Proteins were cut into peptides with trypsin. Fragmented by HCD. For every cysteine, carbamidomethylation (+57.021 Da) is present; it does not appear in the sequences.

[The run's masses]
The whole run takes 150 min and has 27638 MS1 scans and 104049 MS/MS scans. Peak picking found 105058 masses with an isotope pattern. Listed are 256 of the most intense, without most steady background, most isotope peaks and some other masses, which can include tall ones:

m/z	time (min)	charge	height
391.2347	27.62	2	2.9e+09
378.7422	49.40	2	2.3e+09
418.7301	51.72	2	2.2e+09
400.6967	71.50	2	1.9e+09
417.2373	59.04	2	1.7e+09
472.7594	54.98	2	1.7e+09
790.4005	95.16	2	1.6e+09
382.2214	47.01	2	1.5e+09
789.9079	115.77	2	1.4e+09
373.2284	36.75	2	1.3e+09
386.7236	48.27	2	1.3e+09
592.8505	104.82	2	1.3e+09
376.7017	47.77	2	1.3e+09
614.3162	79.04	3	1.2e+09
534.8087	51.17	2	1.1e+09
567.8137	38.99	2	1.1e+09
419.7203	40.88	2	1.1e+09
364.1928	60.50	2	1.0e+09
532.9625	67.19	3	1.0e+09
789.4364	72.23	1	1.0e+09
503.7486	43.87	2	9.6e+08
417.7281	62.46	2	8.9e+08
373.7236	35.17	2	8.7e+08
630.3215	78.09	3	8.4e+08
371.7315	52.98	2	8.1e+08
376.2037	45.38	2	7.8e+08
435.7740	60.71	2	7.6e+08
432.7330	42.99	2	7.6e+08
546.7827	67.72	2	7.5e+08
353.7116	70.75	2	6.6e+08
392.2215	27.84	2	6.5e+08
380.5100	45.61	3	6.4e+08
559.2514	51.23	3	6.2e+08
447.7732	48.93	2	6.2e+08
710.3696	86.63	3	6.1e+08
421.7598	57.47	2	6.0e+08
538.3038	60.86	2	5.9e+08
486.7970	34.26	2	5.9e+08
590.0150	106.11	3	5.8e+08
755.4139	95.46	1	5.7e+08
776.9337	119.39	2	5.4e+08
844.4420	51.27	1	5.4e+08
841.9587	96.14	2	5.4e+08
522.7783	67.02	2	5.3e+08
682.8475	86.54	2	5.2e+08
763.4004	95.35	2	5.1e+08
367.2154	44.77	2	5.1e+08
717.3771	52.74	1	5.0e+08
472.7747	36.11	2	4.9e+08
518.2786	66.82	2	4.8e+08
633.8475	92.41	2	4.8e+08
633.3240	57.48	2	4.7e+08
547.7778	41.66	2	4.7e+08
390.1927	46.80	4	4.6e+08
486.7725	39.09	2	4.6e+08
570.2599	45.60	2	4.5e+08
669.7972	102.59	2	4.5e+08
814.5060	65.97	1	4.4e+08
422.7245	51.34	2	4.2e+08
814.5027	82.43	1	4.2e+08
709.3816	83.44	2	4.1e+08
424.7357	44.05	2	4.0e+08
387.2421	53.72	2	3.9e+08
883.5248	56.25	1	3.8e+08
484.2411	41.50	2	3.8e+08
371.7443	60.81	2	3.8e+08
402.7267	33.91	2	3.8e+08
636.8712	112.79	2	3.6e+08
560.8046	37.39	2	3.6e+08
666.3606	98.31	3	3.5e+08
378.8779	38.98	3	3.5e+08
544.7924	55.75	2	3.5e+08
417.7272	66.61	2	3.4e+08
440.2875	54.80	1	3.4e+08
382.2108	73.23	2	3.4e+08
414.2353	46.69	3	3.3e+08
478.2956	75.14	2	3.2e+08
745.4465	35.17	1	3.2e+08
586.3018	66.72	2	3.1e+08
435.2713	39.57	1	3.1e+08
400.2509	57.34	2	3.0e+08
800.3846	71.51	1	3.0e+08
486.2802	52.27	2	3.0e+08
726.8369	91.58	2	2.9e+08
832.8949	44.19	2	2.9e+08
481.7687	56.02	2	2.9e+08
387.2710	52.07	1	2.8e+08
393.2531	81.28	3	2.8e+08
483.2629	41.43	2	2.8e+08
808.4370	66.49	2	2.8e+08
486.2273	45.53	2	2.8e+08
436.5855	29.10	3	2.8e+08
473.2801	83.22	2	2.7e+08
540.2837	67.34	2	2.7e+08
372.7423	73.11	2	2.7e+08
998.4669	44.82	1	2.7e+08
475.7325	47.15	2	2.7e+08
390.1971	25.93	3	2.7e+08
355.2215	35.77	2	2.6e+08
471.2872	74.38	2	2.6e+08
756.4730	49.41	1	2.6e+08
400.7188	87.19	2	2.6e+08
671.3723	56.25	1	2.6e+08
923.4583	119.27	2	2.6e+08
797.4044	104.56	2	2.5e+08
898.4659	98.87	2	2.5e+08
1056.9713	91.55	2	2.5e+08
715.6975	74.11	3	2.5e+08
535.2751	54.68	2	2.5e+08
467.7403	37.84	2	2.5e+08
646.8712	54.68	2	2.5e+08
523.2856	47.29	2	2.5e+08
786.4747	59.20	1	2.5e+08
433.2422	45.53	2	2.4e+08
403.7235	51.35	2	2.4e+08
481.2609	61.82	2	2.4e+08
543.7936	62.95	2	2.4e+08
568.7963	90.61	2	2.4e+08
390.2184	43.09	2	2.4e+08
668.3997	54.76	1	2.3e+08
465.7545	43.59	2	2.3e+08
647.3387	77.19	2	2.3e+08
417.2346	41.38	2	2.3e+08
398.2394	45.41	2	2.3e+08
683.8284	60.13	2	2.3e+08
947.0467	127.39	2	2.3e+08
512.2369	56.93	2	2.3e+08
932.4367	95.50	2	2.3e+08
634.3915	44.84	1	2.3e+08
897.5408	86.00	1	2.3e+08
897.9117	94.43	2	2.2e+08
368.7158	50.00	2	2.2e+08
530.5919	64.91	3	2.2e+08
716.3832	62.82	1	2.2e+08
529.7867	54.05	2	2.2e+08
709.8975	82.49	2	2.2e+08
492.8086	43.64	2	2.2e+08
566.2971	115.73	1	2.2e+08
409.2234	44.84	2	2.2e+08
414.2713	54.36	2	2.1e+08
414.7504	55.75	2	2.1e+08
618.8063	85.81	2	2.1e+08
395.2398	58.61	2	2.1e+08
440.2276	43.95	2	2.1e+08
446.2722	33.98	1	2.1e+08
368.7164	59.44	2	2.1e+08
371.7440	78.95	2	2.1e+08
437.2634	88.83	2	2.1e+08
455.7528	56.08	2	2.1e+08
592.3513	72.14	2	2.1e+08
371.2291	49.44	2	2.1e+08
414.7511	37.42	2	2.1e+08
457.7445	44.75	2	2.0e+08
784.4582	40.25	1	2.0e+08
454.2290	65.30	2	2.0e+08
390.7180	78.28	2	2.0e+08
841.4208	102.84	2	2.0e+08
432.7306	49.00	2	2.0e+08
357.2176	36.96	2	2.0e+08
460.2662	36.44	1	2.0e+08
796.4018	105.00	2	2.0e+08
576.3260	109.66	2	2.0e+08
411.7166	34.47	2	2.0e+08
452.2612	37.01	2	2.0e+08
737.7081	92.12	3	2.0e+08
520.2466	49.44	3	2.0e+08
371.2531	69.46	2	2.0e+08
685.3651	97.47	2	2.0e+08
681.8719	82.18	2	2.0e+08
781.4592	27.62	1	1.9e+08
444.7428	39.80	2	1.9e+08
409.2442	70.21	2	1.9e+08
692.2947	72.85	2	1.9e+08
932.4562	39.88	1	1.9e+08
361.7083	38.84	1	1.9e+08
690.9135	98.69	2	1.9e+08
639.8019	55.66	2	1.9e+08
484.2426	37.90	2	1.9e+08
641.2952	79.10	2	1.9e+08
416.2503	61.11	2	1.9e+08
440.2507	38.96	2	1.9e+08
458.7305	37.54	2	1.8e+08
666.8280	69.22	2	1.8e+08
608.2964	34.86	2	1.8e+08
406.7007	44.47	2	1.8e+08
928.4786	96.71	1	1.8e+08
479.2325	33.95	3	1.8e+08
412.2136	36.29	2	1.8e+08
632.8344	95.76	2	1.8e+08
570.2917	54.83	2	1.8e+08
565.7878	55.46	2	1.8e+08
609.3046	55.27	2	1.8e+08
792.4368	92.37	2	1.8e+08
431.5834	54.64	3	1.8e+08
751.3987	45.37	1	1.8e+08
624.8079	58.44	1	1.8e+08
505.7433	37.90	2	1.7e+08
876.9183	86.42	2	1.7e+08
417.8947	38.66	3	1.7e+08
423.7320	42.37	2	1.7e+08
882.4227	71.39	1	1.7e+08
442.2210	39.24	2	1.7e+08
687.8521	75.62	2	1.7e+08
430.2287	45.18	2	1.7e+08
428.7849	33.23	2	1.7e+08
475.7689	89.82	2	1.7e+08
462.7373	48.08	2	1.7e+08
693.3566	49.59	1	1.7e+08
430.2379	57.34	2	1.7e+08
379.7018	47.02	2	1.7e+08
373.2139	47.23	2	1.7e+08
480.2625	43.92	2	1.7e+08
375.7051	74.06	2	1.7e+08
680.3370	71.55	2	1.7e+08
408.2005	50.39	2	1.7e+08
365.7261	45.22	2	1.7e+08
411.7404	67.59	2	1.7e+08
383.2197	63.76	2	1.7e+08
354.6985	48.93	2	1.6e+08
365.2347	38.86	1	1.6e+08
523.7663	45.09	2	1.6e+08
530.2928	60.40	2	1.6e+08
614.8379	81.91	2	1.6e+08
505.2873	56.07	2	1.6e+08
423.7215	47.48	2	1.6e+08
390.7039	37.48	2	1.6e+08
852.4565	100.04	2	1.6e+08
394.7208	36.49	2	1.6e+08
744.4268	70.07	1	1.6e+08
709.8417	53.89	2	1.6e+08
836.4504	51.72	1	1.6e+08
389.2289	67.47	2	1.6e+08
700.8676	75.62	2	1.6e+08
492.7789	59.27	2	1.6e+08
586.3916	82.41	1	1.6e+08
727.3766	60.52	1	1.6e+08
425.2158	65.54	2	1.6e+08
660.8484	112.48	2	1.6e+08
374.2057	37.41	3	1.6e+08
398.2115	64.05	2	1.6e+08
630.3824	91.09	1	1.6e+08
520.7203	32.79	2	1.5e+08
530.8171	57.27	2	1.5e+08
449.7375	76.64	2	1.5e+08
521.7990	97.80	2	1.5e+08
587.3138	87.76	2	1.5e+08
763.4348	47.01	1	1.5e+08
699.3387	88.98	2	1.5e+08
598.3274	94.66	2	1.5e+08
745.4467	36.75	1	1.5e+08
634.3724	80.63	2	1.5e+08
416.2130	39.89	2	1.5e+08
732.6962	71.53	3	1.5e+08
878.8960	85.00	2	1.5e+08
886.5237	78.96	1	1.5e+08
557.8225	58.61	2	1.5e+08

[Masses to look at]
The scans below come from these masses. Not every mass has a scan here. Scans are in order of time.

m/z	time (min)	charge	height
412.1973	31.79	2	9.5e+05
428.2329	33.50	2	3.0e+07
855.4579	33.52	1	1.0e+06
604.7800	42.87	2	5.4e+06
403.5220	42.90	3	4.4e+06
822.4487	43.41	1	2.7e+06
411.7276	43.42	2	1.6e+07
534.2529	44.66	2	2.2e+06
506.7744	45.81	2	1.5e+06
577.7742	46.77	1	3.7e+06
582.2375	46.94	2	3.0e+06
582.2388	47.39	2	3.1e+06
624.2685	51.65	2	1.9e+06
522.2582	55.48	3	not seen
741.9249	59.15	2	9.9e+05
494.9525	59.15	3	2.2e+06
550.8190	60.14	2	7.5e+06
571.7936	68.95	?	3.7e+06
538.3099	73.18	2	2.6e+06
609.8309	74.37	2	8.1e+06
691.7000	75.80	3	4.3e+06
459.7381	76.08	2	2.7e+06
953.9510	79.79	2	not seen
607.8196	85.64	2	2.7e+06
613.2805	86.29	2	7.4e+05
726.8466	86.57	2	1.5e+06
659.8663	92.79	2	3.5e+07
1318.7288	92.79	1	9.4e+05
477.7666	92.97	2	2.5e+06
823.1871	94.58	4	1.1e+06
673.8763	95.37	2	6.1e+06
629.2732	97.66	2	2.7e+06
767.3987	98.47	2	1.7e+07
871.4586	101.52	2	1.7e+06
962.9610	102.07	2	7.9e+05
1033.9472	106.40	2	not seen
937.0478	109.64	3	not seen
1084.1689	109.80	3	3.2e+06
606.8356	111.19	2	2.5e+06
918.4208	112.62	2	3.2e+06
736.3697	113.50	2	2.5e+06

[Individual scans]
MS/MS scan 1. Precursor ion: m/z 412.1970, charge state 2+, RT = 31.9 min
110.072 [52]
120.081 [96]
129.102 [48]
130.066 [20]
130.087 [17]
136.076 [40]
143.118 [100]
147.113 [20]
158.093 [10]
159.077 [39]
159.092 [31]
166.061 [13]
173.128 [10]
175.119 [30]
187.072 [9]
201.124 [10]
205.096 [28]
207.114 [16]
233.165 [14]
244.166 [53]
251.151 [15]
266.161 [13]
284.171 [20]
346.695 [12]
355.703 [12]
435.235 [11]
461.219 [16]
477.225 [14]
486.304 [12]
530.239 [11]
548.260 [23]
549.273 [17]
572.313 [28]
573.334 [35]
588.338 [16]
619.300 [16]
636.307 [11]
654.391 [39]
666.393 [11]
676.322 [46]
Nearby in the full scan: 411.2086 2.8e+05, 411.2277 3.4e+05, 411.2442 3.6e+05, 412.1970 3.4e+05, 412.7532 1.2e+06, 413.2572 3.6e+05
Annotated peaks: 175.119 is y1 | 477.225 is y4 | 548.260 is y5 | 619.300 is y6 | 676.322 is y7 | 205.096 is b2 | 158.093 is y1-NH3 | 120.081 is F immonium
Suggested sequence: FGAACAAR (0.99)

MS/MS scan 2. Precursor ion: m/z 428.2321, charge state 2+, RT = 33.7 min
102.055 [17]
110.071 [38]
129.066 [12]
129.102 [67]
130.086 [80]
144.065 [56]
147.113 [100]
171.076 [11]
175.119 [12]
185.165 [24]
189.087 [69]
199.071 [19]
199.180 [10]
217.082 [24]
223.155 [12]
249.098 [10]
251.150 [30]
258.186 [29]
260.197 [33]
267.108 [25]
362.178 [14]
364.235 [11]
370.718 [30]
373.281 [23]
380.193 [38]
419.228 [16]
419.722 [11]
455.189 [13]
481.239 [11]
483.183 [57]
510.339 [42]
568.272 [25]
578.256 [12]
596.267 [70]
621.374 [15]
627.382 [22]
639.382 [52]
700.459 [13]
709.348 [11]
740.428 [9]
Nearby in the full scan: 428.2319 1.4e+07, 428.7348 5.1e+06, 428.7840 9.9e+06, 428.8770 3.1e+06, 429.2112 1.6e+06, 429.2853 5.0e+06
Annotated peaks: 147.113 is y1 | 260.197 is y2 | 373.281 is y3 | 510.339 is y4 | 639.382 is y5 | 740.428 is y6 | 370.718 is y6^2 | 217.082 is b2 | 483.183 is b4 | 596.267 is b5 | 709.348 is b6 | 129.102 is y1-H2O | 130.086 is y1-NH3 | 621.374 is y5-H2O | 199.071 is b2-H2O | 578.256 is b5-H2O | 189.087 is a2 | 455.189 is a4 | 568.272 is a5 | 419.228 is precursor-H2O^2 | 419.722 is precursor-NH3^2 | 223.155 is internal HL-CO | 249.098 is internal EH-H2O | 251.150 is internal HL | 267.108 is internal EH | 364.235 is internal HLI | 380.193 is internal EHL | 481.239 is internal TEHL | 102.055 is E immonium | 110.071 is H immonium
Suggested sequence: DTEHLIK (0.99)

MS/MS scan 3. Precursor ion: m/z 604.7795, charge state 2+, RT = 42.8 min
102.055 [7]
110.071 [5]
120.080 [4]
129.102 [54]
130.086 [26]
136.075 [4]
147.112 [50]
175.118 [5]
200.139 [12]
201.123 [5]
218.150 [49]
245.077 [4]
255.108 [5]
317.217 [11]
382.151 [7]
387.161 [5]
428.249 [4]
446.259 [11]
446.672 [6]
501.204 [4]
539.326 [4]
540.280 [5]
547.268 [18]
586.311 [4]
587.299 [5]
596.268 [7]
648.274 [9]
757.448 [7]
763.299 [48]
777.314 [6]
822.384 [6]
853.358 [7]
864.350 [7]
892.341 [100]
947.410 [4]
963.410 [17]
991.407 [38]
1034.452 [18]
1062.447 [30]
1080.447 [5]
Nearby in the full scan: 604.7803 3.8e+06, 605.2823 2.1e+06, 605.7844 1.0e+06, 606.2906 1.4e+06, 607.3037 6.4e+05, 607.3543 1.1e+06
Annotated peaks: 147.112 is y1 | 218.150 is y2 | 317.217 is y3 | 446.259 is y4 | 547.268 is y9^2 | 387.161 is b3 | 501.204 is b4 | 648.274 is b5 | 763.299 is b6 | 382.151 is b6^2 | 892.341 is b7 | 446.672 is b7^2 | 991.407 is b8 | 1062.447 is b9 | 129.102 is y1-H2O | 130.086 is y1-NH3 | 200.139 is y2-H2O | 201.123 is y2-NH3 | 428.249 is y4-H2O | 255.108 is b2-NH3 | 864.350 is a7 | 963.410 is a8 | 1034.452 is a9 | 596.268 is precursor-NH3^2 | 245.077 is internal DE | 102.055 is E immonium | 120.080 is F immonium
Suggested sequence: DRDNFDEVAK (0.99)

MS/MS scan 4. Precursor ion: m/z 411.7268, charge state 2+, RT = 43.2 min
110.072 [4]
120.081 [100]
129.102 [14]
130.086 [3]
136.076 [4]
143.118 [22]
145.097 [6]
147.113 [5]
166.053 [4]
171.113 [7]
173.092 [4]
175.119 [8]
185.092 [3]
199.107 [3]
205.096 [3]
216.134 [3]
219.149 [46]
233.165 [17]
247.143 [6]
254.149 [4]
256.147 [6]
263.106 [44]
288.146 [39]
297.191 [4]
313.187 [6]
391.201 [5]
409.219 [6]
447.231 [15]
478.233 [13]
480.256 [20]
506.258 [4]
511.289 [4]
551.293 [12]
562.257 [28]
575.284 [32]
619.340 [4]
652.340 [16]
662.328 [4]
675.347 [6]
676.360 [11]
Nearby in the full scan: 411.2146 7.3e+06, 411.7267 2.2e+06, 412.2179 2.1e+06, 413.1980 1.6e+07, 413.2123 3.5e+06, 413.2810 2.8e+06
Annotated peaks: 175.119 is y1 | 409.219 is y3 | 480.256 is y4 | 551.293 is y5 | 652.340 is y6 | 171.113 is b2 | 254.149 is b3-H2O | 143.118 is a2 | 136.076 is Y immonium
Suggested sequence: GLTAAYAR (0.99)

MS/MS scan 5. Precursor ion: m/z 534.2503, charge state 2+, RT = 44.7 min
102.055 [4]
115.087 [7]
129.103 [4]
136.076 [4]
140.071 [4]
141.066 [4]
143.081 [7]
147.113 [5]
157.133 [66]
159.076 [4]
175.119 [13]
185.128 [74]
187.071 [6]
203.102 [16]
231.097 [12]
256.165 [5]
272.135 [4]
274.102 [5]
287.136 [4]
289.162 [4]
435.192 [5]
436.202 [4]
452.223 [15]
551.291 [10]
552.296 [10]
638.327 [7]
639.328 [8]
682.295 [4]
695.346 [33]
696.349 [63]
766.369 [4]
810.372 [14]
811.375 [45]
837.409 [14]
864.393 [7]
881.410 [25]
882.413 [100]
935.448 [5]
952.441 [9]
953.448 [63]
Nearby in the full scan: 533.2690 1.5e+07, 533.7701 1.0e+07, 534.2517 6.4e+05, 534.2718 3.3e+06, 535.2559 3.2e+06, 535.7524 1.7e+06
Annotated peaks: 147.113 is y1 | 551.291 is y4 | 766.369 is y6 | 837.409 is y7 | 231.097 is b2 | 129.103 is y1-H2O | 435.192 is y3-NH3 | 203.102 is a2 | 102.055 is E immonium
Suggested sequence: TEASQVW[+3.9949]DK (0.40) or other (0.60)

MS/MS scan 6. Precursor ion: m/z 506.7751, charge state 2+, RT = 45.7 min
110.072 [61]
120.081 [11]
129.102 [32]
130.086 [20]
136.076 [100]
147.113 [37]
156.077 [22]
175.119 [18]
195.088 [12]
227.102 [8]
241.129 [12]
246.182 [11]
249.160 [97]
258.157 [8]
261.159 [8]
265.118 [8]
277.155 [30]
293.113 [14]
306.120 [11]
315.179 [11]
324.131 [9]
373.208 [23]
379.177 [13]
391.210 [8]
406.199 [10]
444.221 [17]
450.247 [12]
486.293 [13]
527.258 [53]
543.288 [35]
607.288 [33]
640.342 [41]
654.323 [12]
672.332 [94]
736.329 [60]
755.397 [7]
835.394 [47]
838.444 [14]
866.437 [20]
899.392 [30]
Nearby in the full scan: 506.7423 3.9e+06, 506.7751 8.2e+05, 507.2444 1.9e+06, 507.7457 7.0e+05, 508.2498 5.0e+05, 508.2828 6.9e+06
Annotated peaks: 147.113 is y1 | 373.208 is y3 | 755.397 is y6 | 543.288 is b4 | 640.342 is b5 | 866.437 is b7 | 129.102 is y1-H2O | 130.086 is y1-NH3 | 838.444 is a7
Suggested sequence: KEERPPEK (0.90)

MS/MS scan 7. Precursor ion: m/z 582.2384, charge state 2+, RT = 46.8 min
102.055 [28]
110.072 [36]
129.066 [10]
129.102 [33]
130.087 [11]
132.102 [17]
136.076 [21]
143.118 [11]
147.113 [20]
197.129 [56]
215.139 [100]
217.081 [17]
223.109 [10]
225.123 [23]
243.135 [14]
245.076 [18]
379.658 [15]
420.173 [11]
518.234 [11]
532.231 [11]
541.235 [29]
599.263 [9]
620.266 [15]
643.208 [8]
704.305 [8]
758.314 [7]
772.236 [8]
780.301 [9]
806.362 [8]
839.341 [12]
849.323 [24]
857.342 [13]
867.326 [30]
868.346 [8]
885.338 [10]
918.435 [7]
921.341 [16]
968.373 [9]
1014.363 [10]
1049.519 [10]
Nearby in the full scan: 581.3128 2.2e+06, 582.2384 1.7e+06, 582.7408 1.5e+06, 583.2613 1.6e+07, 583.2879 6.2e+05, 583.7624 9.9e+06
Annotated peaks: 132.102 is y1 | 921.341 is y7 | 243.135 is b2 | 885.338 is b7 | 599.263 is y5-CH4SO | 225.123 is b2-H2O | 620.266 is b5-H2O | 780.301 is b6-H2O | 867.326 is b7-H2O | 968.373 is b8-CH4SO | 1014.363 is b8-H2O | 102.055 is a1 | 215.139 is a2 | 857.342 is a7 | 110.072 is H immonium
Suggested sequence: EIEEHCSM[+15.9949]L (0.65) or other (0.35)

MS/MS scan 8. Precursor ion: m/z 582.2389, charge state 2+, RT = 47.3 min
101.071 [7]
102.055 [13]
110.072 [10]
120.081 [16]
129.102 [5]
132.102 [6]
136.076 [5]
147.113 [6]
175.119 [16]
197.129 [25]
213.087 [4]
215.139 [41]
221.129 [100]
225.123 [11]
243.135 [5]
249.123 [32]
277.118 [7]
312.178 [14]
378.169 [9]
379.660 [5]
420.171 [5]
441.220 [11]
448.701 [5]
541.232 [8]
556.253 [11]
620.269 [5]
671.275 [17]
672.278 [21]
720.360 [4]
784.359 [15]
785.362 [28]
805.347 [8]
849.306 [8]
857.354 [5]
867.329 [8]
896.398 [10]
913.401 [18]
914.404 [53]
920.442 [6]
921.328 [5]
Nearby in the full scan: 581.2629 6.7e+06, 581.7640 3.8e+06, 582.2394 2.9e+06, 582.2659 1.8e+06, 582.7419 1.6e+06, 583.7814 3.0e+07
Annotated peaks: 132.102 is y1 | 921.328 is y7 | 243.135 is b2 | 225.123 is b2-H2O | 620.269 is b5-H2O | 867.329 is b7-H2O | 102.055 is a1 | 215.139 is a2 | 110.072 is H immonium
Suggested sequence: EIEEHCSM[+15.9949]L (0.35) or other (0.65)

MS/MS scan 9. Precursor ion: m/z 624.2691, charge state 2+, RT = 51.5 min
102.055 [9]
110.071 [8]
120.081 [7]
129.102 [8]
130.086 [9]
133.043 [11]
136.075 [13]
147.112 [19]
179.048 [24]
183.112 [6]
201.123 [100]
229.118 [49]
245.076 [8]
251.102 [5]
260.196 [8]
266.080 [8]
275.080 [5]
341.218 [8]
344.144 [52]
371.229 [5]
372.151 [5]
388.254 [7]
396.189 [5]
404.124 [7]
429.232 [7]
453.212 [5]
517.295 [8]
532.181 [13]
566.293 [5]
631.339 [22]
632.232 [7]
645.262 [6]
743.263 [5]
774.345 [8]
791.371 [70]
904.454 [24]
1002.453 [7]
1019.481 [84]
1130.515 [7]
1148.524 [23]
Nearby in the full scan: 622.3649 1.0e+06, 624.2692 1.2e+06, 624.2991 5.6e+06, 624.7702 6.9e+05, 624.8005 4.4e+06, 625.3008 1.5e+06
Annotated peaks: 179.048 is y1 | 266.080 is y2 | 229.118 is b2 | 453.212 is b4 | 566.293 is b5 | 201.123 is a2 | 110.071 is H immonium | 133.043 is C(cam) immonium
Suggested sequence: DLSHINTNSSC (0.99)

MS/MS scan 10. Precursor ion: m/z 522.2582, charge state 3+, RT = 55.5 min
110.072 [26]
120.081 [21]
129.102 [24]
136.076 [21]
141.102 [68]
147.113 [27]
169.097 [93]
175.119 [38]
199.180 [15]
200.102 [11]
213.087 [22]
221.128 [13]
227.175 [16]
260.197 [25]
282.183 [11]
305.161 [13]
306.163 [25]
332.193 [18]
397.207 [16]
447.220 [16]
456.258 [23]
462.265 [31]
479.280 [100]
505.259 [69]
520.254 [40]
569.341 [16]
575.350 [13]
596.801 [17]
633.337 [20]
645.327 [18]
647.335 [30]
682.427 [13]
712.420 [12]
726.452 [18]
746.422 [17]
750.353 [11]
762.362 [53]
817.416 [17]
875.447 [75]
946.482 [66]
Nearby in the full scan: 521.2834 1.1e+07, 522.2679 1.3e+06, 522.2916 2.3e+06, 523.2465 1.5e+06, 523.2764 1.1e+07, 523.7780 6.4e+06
Annotated peaks: 175.119 is y1 | 462.265 is y4 | 575.350 is y5 | 596.801 is y10^2 | 645.327 is y11^2 | 110.072 is H immonium | 136.076 is Y immonium
Suggested sequence: SSTPSTYEHISSLR (0.90)

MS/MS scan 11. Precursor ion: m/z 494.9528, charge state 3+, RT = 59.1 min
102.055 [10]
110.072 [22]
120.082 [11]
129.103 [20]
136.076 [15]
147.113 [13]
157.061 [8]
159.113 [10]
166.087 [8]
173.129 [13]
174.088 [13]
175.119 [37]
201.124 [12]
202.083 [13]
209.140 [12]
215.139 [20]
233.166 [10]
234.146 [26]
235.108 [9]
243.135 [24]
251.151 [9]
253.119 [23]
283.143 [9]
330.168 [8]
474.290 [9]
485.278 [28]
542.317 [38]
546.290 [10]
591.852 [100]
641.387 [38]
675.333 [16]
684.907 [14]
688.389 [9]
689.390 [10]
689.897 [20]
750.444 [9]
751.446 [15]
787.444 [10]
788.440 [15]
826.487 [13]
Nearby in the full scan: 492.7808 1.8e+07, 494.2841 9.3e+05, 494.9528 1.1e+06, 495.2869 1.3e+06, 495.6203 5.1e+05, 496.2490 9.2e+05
Annotated peaks: 175.119 is y1 | 826.487 is y7 | 542.317 is y9^2 | 591.852 is y10^2 | 641.387 is y11^2 | 684.907 is y12^2 | 202.083 is b2 | 283.143 is b3-H2O | 174.088 is a2
Suggested sequence: NSVVTRPQLVVDR (0.99)

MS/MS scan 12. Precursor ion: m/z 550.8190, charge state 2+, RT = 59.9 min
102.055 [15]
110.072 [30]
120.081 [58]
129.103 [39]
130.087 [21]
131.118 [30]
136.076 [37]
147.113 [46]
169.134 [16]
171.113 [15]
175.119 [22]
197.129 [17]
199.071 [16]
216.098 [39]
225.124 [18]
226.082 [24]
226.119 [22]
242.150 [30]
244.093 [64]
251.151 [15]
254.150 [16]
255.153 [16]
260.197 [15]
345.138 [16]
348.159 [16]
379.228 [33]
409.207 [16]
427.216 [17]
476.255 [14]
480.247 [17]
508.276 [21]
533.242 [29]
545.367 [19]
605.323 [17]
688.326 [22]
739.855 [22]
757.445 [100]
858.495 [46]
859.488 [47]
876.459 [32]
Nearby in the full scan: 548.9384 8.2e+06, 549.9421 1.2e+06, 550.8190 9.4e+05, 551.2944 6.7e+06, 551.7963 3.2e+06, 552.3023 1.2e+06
Annotated peaks: 147.113 is y1 | 859.488 is y8 | 242.150 is b2 | 129.103 is y1-H2O | 130.087 is y1-NH3 | 225.124 is b2-NH3 | 102.055 is E immonium
Suggested sequence: IQTANIALEK (0.45) or other (0.55)

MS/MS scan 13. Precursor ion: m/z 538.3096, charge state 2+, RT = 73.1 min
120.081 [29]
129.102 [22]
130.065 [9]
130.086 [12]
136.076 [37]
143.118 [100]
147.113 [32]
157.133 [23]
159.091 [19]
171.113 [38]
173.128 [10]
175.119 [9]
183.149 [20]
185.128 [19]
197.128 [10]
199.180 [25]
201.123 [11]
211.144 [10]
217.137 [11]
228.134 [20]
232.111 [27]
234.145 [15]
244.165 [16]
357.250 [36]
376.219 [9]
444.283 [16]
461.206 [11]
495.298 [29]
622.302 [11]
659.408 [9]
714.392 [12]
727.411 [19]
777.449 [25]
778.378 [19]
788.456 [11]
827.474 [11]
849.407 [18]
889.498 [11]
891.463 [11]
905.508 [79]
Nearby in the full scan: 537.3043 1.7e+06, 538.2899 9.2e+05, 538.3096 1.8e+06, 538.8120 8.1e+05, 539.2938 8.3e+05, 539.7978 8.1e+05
Annotated peaks: 147.113 is y1 | 357.250 is y3 | 444.283 is y4 | 777.449 is y7 | 905.508 is y9 | 171.113 is b2 | 228.134 is b3 | 129.102 is y1-H2O | 130.086 is y1-NH3 | 143.118 is a2 | 173.128 is internal LS-CO | 183.149 is internal PI-CO | 201.123 is internal LS | 211.144 is internal PI | 136.076 is Y immonium
Suggested sequence: AVGAGYLSPIK (0.99)

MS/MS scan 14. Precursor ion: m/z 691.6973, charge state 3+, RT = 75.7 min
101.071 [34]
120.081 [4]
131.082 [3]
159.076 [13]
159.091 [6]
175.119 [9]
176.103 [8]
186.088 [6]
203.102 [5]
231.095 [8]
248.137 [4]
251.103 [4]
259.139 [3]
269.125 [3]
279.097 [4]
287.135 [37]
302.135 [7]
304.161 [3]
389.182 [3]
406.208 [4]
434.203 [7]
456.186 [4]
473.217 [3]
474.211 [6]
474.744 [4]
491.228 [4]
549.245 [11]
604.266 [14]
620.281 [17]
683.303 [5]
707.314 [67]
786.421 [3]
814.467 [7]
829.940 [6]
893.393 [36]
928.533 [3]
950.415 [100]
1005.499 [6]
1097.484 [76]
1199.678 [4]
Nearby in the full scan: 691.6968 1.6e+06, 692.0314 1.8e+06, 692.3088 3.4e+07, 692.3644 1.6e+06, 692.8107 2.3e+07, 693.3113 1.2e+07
Annotated peaks: 1199.678 is y11 | 786.421 is y15^2 | 829.940 is y16^2 | 231.095 is b2 | 302.135 is b3 | 203.102 is a2
Suggested sequence: TEALSGESVAAESIRPNLTK (0.90)

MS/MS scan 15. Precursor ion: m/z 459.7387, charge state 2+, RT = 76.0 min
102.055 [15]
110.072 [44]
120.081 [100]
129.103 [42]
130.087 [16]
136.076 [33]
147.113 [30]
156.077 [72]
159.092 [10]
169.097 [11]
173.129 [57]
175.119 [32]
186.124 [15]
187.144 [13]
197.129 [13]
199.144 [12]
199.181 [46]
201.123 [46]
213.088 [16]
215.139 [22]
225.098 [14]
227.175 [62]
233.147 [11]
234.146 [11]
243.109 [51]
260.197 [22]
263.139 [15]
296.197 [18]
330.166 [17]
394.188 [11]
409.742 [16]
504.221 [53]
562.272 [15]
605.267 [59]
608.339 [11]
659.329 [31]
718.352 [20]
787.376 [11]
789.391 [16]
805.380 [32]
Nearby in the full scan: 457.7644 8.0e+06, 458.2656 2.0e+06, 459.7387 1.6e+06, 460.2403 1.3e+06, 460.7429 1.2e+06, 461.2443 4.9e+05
Annotated peaks: 156.077 is y1 | 243.109 is y2 | 504.221 is y5 | 605.267 is y6 | 718.352 is y7 | 805.380 is y8 | 201.123 is b2 | 225.098 is y2-H2O | 787.376 is y8-H2O | 394.188 is y8-H2O^2 | 296.197 is b3-H2O | 173.129 is a2 | 187.144 is internal LT-CO | 197.129 is internal LT-H2O | 215.139 is internal LT | 110.072 is H immonium | 120.081 is F immonium
Suggested sequence: LSLTGGFSH (0.99)

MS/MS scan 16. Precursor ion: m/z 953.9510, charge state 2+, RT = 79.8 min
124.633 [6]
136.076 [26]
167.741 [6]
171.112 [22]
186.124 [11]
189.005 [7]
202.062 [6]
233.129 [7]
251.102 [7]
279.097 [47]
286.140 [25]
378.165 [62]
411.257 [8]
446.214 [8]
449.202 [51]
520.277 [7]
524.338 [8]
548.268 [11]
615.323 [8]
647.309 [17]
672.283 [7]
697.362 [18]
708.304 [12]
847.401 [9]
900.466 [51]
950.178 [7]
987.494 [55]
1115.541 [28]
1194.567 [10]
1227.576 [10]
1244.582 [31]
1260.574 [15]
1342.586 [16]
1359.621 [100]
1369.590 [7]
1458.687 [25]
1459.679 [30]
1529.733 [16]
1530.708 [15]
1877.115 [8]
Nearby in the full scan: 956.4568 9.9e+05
Annotated peaks: 647.309 is y6 | 900.466 is y8 | 987.494 is y9 | 1115.541 is y10 | 1244.582 is y11 | 1359.621 is y12 | 1458.687 is y13 | 1529.733 is y14 | 279.097 is b2 | 378.165 is b3 | 449.202 is b4 | 548.268 is b5 | 1260.574 is b11 | 1227.576 is y11-NH3 | 1342.586 is y12-NH3 | 251.102 is a2 | 171.112 is internal VA | 286.140 is internal DVA | 136.076 is Y immonium | 1459.679 is y13+i
Suggested sequence: YDVAVDEQSPRPGQQAF (0.99)

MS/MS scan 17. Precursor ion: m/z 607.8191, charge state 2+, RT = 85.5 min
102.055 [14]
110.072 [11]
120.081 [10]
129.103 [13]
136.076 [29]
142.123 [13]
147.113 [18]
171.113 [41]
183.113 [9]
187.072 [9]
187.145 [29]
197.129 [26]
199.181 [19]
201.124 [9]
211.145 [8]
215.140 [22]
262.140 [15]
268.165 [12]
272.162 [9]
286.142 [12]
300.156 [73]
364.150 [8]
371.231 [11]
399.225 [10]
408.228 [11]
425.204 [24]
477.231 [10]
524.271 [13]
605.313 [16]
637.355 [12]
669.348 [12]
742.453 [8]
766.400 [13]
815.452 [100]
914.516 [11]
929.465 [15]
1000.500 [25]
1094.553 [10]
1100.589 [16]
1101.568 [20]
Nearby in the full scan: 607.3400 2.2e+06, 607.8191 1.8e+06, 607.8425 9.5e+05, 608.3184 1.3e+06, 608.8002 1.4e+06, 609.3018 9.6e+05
Annotated peaks: 147.113 is y1 | 262.140 is y2 | 425.204 is y3 | 524.271 is y4 | 637.355 is y5 | 766.400 is y6 | 929.465 is y7 | 1000.500 is y8 | 215.140 is b2 | 129.103 is y1-H2O | 197.129 is b2-H2O | 268.165 is b3-H2O | 187.145 is a2 | 364.150 is internal AYE | 477.231 is internal AYEL | 102.055 is E immonium | 136.076 is Y immonium
Suggested sequence: LTAYELVYDK (0.99)
Likely also present: LGEVPLTLEDK, charge 2, m/z 607.34; its peaks: 171.113 is b2 | 300.156 is b3 | 399.225 is b4 | 605.313 is y5 | 815.452 is y7 | 914.516 is y8 | 1100.589 is y10

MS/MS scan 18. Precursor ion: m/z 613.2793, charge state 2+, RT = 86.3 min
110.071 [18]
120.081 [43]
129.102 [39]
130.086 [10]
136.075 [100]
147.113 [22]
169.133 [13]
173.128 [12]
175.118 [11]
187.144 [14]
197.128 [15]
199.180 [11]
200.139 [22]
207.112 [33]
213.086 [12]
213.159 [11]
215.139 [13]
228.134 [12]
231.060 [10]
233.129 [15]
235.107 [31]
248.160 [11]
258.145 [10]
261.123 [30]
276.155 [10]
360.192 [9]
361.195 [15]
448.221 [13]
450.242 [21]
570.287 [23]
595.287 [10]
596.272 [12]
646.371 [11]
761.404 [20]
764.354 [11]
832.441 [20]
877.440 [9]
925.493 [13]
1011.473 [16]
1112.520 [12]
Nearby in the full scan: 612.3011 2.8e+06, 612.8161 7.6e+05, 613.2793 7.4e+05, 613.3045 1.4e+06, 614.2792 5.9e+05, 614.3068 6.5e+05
Annotated peaks: 147.113 is y1 | 248.160 is y2 | 646.371 is y6 | 761.404 is y7 | 832.441 is y8 | 231.060 is b2 | 129.102 is y1-H2O | 130.086 is y1-NH3 | 136.075 is Y immonium
Suggested sequence: DDYAN[+0.9840]GLLDTK (0.99)

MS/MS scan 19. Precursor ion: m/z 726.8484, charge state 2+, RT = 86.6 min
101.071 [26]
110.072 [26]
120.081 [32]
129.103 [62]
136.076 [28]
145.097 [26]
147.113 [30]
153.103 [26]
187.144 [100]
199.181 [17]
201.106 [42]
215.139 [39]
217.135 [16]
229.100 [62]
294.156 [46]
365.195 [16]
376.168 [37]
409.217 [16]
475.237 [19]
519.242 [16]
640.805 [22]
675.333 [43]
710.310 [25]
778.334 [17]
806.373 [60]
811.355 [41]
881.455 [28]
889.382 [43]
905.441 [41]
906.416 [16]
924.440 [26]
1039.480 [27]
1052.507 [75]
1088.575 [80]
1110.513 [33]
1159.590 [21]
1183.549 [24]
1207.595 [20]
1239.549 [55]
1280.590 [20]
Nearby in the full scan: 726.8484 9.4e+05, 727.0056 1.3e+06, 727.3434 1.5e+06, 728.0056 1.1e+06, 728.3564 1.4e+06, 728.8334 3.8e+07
Annotated peaks: 147.113 is y1 | 519.242 is y4 | 675.333 is y6 | 806.373 is y7 | 905.441 is y8 | 1052.507 is y9 | 1183.549 is y10 | 1280.590 is y11 | 640.805 is y11^2 | 129.103 is y1-H2O | 145.097 is a2 | 376.168 is internal PMF | 475.237 is internal PMFV | 120.081 is F immonium
Suggested sequence: TAPMFVMGVNEEK (0.99)

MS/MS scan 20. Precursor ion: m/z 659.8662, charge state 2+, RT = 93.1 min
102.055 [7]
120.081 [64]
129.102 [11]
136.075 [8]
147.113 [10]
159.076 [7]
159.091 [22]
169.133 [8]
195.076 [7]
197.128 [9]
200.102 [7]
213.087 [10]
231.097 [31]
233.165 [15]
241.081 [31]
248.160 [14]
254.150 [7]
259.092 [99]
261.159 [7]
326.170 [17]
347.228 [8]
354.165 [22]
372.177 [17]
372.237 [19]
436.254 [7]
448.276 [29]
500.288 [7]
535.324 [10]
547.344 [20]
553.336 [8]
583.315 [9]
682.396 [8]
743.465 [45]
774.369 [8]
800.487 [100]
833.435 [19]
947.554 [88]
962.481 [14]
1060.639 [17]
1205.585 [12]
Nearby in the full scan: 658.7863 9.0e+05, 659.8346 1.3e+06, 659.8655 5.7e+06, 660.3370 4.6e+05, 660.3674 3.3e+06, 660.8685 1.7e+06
Annotated peaks: 147.113 is y1 | 248.160 is y2 | 347.228 is y3 | 448.276 is y4 | 547.344 is y5 | 743.465 is y7 | 372.237 is y7^2 | 800.487 is y8 | 947.554 is y9 | 1060.639 is y10 | 259.092 is b2 | 372.177 is b3 | 129.102 is y1-H2O | 241.081 is b2-H2O | 354.165 is b3-H2O | 102.055 is a1 | 231.097 is a2 | 169.133 is internal PV-CO | 197.128 is internal PV | 233.165 is internal IF-CO | 254.150 is internal GPV | 261.159 is internal IF | 120.081 is F immonium
Suggested sequence: EEIFGPVVTVTK (0.99)

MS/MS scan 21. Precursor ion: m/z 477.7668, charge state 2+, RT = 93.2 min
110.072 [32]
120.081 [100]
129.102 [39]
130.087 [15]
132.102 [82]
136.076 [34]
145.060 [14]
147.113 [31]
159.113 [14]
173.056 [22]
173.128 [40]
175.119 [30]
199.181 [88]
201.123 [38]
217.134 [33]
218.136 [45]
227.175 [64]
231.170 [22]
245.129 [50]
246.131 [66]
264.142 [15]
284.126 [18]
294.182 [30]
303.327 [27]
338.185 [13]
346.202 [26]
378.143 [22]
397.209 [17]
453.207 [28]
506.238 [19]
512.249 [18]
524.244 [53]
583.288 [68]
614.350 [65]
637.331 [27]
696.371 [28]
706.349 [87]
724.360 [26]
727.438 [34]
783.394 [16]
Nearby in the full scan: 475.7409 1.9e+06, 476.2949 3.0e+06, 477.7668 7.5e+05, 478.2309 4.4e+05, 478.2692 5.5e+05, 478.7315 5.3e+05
Annotated peaks: 132.102 is y1 | 231.170 is y2 | 201.123 is b2 | 338.185 is b3 | 453.207 is b4 | 524.244 is b5 | 637.331 is b6 | 724.360 is b7 | 506.238 is b5-H2O | 706.349 is b7-H2O | 173.128 is a2 | 696.371 is a7 | 110.072 is H immonium
Suggested sequence: SLHDALSVL (0.99)

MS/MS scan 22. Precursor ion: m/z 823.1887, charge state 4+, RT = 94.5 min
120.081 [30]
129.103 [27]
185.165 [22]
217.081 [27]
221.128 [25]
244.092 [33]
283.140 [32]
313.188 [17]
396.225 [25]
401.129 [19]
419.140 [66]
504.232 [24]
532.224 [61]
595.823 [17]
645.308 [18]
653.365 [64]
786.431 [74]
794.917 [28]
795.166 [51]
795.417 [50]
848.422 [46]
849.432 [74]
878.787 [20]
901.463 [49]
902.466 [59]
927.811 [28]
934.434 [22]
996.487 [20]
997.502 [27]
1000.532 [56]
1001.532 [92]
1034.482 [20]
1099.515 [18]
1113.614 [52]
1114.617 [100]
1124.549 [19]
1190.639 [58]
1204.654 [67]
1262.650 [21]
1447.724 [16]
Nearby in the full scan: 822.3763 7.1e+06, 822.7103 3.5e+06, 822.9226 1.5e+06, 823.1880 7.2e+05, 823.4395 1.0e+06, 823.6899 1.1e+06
Annotated peaks: 653.365 is y6 | 1124.549 is y10 | 878.787 is y25^3 | 927.811 is y26^3 | 794.917 is y30^4 | 396.225 is b4 | 901.463 is b9 | 129.103 is y1-H2O | 313.188 is y3-H2O | 221.128 is y4-H2O^2 | 120.081 is F immonium | 795.166 is y30^4+i | 795.417 is y30^4+2i
Suggested sequence: IPGQLFSGTLGLLRPSQQANSDNNKPPQSPK (0.60) or other (0.40)

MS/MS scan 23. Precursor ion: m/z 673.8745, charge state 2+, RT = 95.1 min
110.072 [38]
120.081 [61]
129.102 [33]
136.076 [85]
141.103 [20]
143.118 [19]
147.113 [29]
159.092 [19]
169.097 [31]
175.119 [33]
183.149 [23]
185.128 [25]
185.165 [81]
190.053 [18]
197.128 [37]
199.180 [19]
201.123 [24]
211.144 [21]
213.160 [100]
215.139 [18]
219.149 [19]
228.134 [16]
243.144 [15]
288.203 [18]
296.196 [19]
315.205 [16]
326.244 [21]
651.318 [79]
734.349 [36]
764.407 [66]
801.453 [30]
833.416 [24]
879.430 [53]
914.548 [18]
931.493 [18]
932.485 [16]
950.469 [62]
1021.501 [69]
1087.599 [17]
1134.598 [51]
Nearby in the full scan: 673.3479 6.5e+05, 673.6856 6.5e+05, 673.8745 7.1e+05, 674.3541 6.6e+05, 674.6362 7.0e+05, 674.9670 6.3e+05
Annotated peaks: 175.119 is y1 | 651.318 is y6 | 764.407 is y7 | 879.430 is y8 | 950.469 is y9 | 1021.501 is y10 | 1134.598 is y11 | 213.160 is b2 | 326.244 is b3 | 185.165 is a2 | 185.128 is internal LA | 228.134 is internal LGG | 120.081 is F immonium
Suggested sequence: VLLAADLGGTNFR (0.99)

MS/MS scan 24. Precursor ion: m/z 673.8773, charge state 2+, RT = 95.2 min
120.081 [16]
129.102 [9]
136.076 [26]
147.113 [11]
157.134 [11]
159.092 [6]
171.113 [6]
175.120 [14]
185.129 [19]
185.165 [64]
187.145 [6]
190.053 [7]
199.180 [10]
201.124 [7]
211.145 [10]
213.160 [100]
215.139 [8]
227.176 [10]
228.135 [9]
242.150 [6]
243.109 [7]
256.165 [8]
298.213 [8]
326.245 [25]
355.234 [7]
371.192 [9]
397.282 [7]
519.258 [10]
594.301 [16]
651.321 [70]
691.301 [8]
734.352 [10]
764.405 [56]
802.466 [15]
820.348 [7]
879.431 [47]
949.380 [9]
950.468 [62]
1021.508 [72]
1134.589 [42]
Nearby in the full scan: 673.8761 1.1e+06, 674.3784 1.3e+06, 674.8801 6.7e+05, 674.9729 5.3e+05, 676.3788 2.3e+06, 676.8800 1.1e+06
Same precursor as scan 23 and at about the same time. Shared peaks include scan 23's b3, y1, y6, y7, y8, y9, y10 and y11.
Annotated peaks: 175.120 is y1 | 594.301 is y5 | 651.321 is y6 | 764.405 is y7 | 879.431 is y8 | 950.468 is y9 | 1021.508 is y10 | 1134.589 is y11 | 213.160 is b2 | 326.245 is b3 | 397.282 is b4 | 185.165 is a2 | 157.134 is internal LA-CO | 171.113 is internal LG | 185.129 is internal LA | 199.180 is internal LL-CO | 227.176 is internal LL | 228.135 is internal LGG | 256.165 is internal LAA | 298.213 is internal LLA | 371.192 is internal LAAD | 120.081 is F immonium
Suggested sequence: VLLAADLGGTNFR (0.99)

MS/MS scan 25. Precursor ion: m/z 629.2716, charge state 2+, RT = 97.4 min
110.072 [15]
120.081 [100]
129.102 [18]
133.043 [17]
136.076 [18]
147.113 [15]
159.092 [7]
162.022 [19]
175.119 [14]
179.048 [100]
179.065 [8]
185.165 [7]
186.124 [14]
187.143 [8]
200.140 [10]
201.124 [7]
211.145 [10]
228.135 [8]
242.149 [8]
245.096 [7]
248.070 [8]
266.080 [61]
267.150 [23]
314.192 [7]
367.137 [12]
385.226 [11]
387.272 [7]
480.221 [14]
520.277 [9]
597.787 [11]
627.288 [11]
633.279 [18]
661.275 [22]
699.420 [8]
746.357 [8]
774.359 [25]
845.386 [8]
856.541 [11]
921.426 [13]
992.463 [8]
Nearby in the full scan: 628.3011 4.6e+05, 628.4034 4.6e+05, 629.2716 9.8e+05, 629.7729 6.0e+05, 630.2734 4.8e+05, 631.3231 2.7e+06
Annotated peaks: 179.048 is y1 | 266.080 is y2 | 661.275 is b5 | 774.359 is b6 | 921.426 is b7 | 992.463 is b8 | 248.070 is y2-H2O | 267.150 is a2 | 633.279 is a5 | 746.357 is a6 | 367.137 is internal DNH | 480.221 is internal DNHI | 110.072 is H immonium | 120.081 is F immonium | 133.043 is C(cam) immonium
Suggested sequence: FFDNHIFASC (0.99)

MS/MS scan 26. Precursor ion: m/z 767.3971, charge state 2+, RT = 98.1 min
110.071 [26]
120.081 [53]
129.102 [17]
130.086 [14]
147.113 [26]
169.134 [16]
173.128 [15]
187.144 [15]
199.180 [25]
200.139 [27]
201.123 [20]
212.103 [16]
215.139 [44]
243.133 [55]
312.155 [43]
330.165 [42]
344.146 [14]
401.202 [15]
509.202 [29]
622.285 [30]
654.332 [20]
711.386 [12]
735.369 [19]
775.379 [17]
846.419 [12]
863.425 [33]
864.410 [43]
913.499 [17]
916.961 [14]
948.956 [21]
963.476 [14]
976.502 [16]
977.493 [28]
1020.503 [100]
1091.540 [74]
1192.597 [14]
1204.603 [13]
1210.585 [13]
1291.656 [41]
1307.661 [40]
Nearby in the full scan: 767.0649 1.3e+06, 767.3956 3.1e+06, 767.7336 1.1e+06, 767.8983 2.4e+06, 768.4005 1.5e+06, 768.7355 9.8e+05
Annotated peaks: 147.113 is y1 | 509.202 is y4 | 622.285 is y5 | 735.369 is y6 | 864.410 is y7 | 963.476 is y8 | 1020.503 is y9 | 1091.540 is y10 | 1291.656 is y12 | 243.133 is b2 | 330.165 is b3 | 129.102 is y1-H2O | 130.086 is y1-NH3 | 312.155 is b3-H2O | 215.139 is a2 | 173.128 is internal SL-CO | 201.123 is internal SL | 401.202 is internal ESLA
Suggested sequence: IESLAGVEILCSDK (0.99)

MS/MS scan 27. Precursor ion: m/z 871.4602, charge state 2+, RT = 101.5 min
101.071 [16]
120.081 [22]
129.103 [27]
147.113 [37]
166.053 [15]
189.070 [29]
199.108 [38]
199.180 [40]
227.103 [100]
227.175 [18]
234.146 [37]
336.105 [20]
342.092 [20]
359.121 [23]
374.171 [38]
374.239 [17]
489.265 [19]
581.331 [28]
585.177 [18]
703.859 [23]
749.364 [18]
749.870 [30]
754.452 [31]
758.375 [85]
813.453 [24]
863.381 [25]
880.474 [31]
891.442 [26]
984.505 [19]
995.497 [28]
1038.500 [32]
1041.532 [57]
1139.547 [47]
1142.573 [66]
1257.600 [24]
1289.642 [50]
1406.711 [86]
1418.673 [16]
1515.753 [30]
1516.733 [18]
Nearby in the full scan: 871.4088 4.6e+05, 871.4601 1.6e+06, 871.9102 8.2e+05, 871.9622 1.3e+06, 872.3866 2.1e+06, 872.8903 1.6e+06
Annotated peaks: 147.113 is y1 | 374.239 is y3 | 489.265 is y4 | 813.453 is y7 | 984.505 is y9 | 1041.532 is y10 | 1142.573 is y11 | 1289.642 is y12 | 1418.673 is y13 | 1515.753 is y14 | 758.375 is y14^2 | 227.175 is b2 | 129.103 is y1-H2O | 749.364 is y14-H2O^2 | 749.870 is y14-NH3^2 | 199.180 is a2 | 199.108 is internal PE-CO | 227.103 is internal PE | 374.171 is internal PEF | 120.081 is F immonium
Suggested sequence: ILPEFTGNGPNLDNLK (0.99)

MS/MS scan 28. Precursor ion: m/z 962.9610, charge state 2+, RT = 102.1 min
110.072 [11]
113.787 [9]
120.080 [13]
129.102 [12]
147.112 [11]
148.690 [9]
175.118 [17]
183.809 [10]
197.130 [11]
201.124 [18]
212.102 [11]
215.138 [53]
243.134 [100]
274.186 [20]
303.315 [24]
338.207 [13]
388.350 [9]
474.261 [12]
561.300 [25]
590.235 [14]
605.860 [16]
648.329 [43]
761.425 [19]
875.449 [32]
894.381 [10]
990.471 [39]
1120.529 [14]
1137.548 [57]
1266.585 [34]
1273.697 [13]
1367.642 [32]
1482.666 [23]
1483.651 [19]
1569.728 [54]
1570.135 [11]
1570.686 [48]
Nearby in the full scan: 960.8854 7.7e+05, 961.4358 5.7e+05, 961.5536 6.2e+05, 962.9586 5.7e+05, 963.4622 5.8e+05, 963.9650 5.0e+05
Annotated peaks: 175.118 is y1 | 274.186 is y2 | 474.261 is y4 | 561.300 is y5 | 648.329 is y6 | 761.425 is y7 | 875.449 is y8 | 990.471 is y9 | 1137.548 is y10 | 1266.585 is y11 | 1367.642 is y12 | 1482.666 is y13 | 1569.728 is y14 | 243.134 is b2 | 1120.529 is y10-NH3 | 338.207 is b3-H2O | 215.138 is a2 | 201.124 is internal IS | 120.080 is F immonium
Suggested sequence: ELISDTEFDNLSSAEVR (0.99)

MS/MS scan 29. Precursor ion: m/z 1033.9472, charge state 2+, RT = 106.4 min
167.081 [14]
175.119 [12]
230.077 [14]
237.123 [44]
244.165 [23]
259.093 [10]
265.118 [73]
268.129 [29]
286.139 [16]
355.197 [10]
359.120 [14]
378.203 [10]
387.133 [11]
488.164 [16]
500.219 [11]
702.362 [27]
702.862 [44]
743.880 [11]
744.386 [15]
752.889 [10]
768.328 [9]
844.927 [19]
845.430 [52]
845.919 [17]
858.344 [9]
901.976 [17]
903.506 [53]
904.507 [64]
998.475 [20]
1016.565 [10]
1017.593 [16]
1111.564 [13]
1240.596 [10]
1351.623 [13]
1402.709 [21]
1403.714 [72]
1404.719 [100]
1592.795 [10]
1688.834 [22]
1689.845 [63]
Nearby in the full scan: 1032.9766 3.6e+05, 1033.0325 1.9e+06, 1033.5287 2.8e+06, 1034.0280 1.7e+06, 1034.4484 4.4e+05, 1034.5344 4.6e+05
Annotated peaks: 244.165 is y2 | 768.328 is y6 | 230.077 is b2 | 359.120 is b3 | 488.164 is b4 | 858.344 is b7 | 355.197 is y3-H2O | 998.475 is y9-H3PO4 | 1111.564 is y10-H3PO4 | 1240.596 is y11-H3PO4
Suggested sequence: DNEELQEIDNVS[+79.9663]LDEPK (0.75) or other (0.25)

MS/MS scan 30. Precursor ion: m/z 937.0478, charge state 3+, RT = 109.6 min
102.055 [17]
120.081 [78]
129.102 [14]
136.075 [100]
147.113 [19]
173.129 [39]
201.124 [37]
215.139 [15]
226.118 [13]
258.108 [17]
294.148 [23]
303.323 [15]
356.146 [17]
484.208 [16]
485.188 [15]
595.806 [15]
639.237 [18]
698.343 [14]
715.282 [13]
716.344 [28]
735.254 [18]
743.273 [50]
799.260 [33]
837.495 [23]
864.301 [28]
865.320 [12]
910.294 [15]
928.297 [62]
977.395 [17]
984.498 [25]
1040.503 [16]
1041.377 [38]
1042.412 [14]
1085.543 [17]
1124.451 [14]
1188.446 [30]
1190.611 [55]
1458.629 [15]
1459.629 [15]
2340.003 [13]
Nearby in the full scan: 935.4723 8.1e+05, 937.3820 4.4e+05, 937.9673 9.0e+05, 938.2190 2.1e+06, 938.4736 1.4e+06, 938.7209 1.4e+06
Annotated peaks: 147.113 is y1 | 294.148 is y2 | 639.237 is y5 | 799.260 is y6 | 928.297 is y7 | 1041.377 is y8 | 1188.446 is y9 | 201.124 is b2 | 716.344 is b7 | 1458.629 is b13 | 129.102 is y1-H2O | 864.301 is y7-CH4SO | 910.294 is y7-H2O | 1124.451 is y9-CH4SO | 484.208 is b5-H2O | 698.343 is b7-H2O | 173.129 is a2 | 215.139 is internal LT | 356.146 is internal PEE | 485.188 is internal PEEE | 743.273 is internal PEEEEE | 102.055 is E immonium | 120.081 is F immonium | 136.075 is Y immonium | 1459.629 is b13+i
Suggested sequence: SLEGDLTPEEEEEYFIECDDDM[+15.9949]K (0.90)

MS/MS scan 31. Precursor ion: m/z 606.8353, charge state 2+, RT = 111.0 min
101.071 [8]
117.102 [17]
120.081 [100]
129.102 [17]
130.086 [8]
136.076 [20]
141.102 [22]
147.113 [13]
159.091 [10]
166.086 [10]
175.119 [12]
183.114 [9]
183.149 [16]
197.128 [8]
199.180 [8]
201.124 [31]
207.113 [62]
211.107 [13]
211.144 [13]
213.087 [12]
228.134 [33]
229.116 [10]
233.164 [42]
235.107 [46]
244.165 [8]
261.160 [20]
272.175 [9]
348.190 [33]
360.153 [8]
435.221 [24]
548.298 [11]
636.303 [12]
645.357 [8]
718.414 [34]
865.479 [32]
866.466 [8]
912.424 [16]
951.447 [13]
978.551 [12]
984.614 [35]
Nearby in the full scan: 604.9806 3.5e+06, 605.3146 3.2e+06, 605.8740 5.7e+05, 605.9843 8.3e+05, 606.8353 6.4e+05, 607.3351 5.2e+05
Annotated peaks: 147.113 is y1 | 435.221 is y5 | 548.298 is y6 | 718.414 is y8 | 978.551 is y10 | 235.107 is b2 | 348.190 is b3 | 865.479 is b8 | 129.102 is y1-H2O | 130.086 is y1-NH3 | 207.113 is a2 | 183.114 is internal LS-H2O | 201.124 is internal LS | 233.164 is internal FL-CO | 261.160 is internal FL | 120.081 is F immonium
Suggested sequence: SFLFLGLSGSGK (0.99)

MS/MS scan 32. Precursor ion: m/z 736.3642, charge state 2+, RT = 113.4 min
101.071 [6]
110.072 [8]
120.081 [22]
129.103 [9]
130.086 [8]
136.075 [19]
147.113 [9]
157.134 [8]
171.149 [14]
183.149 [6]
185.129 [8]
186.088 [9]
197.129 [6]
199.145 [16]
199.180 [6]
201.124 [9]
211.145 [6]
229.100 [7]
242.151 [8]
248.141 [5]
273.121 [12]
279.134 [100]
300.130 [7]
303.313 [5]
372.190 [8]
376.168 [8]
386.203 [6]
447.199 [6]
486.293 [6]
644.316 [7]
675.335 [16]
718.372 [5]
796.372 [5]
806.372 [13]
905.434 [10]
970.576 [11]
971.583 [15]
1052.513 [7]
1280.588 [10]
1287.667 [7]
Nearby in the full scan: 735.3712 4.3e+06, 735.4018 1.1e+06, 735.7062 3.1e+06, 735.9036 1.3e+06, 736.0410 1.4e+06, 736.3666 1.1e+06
Annotated peaks: 279.134 is y2 | 186.088 is b2 | 300.130 is b3 | 447.199 is b4 | 273.121 is internal SGQ | 372.190 is internal VSGQ | 386.203 is internal SGQI | 101.071 is Q immonium | 120.081 is F immonium | 136.075 is Y immonium
Suggested sequence: ANNFVYVSGQIPY (0.60) or other (0.40)

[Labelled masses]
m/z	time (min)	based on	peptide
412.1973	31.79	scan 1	FGAACAAR
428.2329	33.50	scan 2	DTEHLIK
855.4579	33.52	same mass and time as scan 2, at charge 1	DTEHLIK
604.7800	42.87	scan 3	DRDNFDEVAK
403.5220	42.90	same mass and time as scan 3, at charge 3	DRDNFDEVAK
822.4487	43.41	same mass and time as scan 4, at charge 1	GLTAAYAR
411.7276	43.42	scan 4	GLTAAYAR
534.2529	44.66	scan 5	TEASQVW[+3.9949]DK (only a guess)
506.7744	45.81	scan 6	KEERPPEK
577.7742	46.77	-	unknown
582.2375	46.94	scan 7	EIEEHCSM[+15.9949]L (uncertain)
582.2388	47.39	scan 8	EIEEHCSM[+15.9949]L (only a guess)
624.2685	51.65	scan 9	DLSHINTNSSC
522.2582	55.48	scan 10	SSTPSTYEHISSLR
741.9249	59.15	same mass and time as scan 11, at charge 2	NSVVTRPQLVVDR
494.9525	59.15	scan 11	NSVVTRPQLVVDR
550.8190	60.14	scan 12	IQTANIALEK (only a guess)
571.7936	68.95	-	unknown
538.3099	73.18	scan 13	AVGAGYLSPIK
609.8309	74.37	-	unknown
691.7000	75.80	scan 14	TEALSGESVAAESIRPNLTK
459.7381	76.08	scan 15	LSLTGGFSH
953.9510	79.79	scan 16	YDVAVDEQSPRPGQQAF
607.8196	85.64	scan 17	LTAYELVYDK
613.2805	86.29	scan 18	DDYAN[+0.9840]GLLDTK
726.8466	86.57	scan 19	TAPMFVMGVNEEK
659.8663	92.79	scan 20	EEIFGPVVTVTK
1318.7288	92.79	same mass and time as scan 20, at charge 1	EEIFGPVVTVTK
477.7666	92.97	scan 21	SLHDALSVL
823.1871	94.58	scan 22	IPGQLFSGTLGLLRPSQQANSDNNKPPQSPK (uncertain)
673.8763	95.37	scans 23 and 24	VLLAADLGGTNFR
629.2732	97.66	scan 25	FFDNHIFASC
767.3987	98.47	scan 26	IESLAGVEILCSDK
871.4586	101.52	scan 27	ILPEFTGNGPNLDNLK
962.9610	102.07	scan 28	ELISDTEFDNLSSAEVR
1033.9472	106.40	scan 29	DNEELQEIDNVS[+79.9663]LDEPK (uncertain)
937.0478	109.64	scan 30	SLEGDLTPEEEEEYFIECDDDM[+15.9949]K
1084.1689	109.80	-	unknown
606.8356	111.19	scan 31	SFLFLGLSGSGK
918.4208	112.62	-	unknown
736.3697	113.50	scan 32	ANNFVYVSGQIPY (uncertain)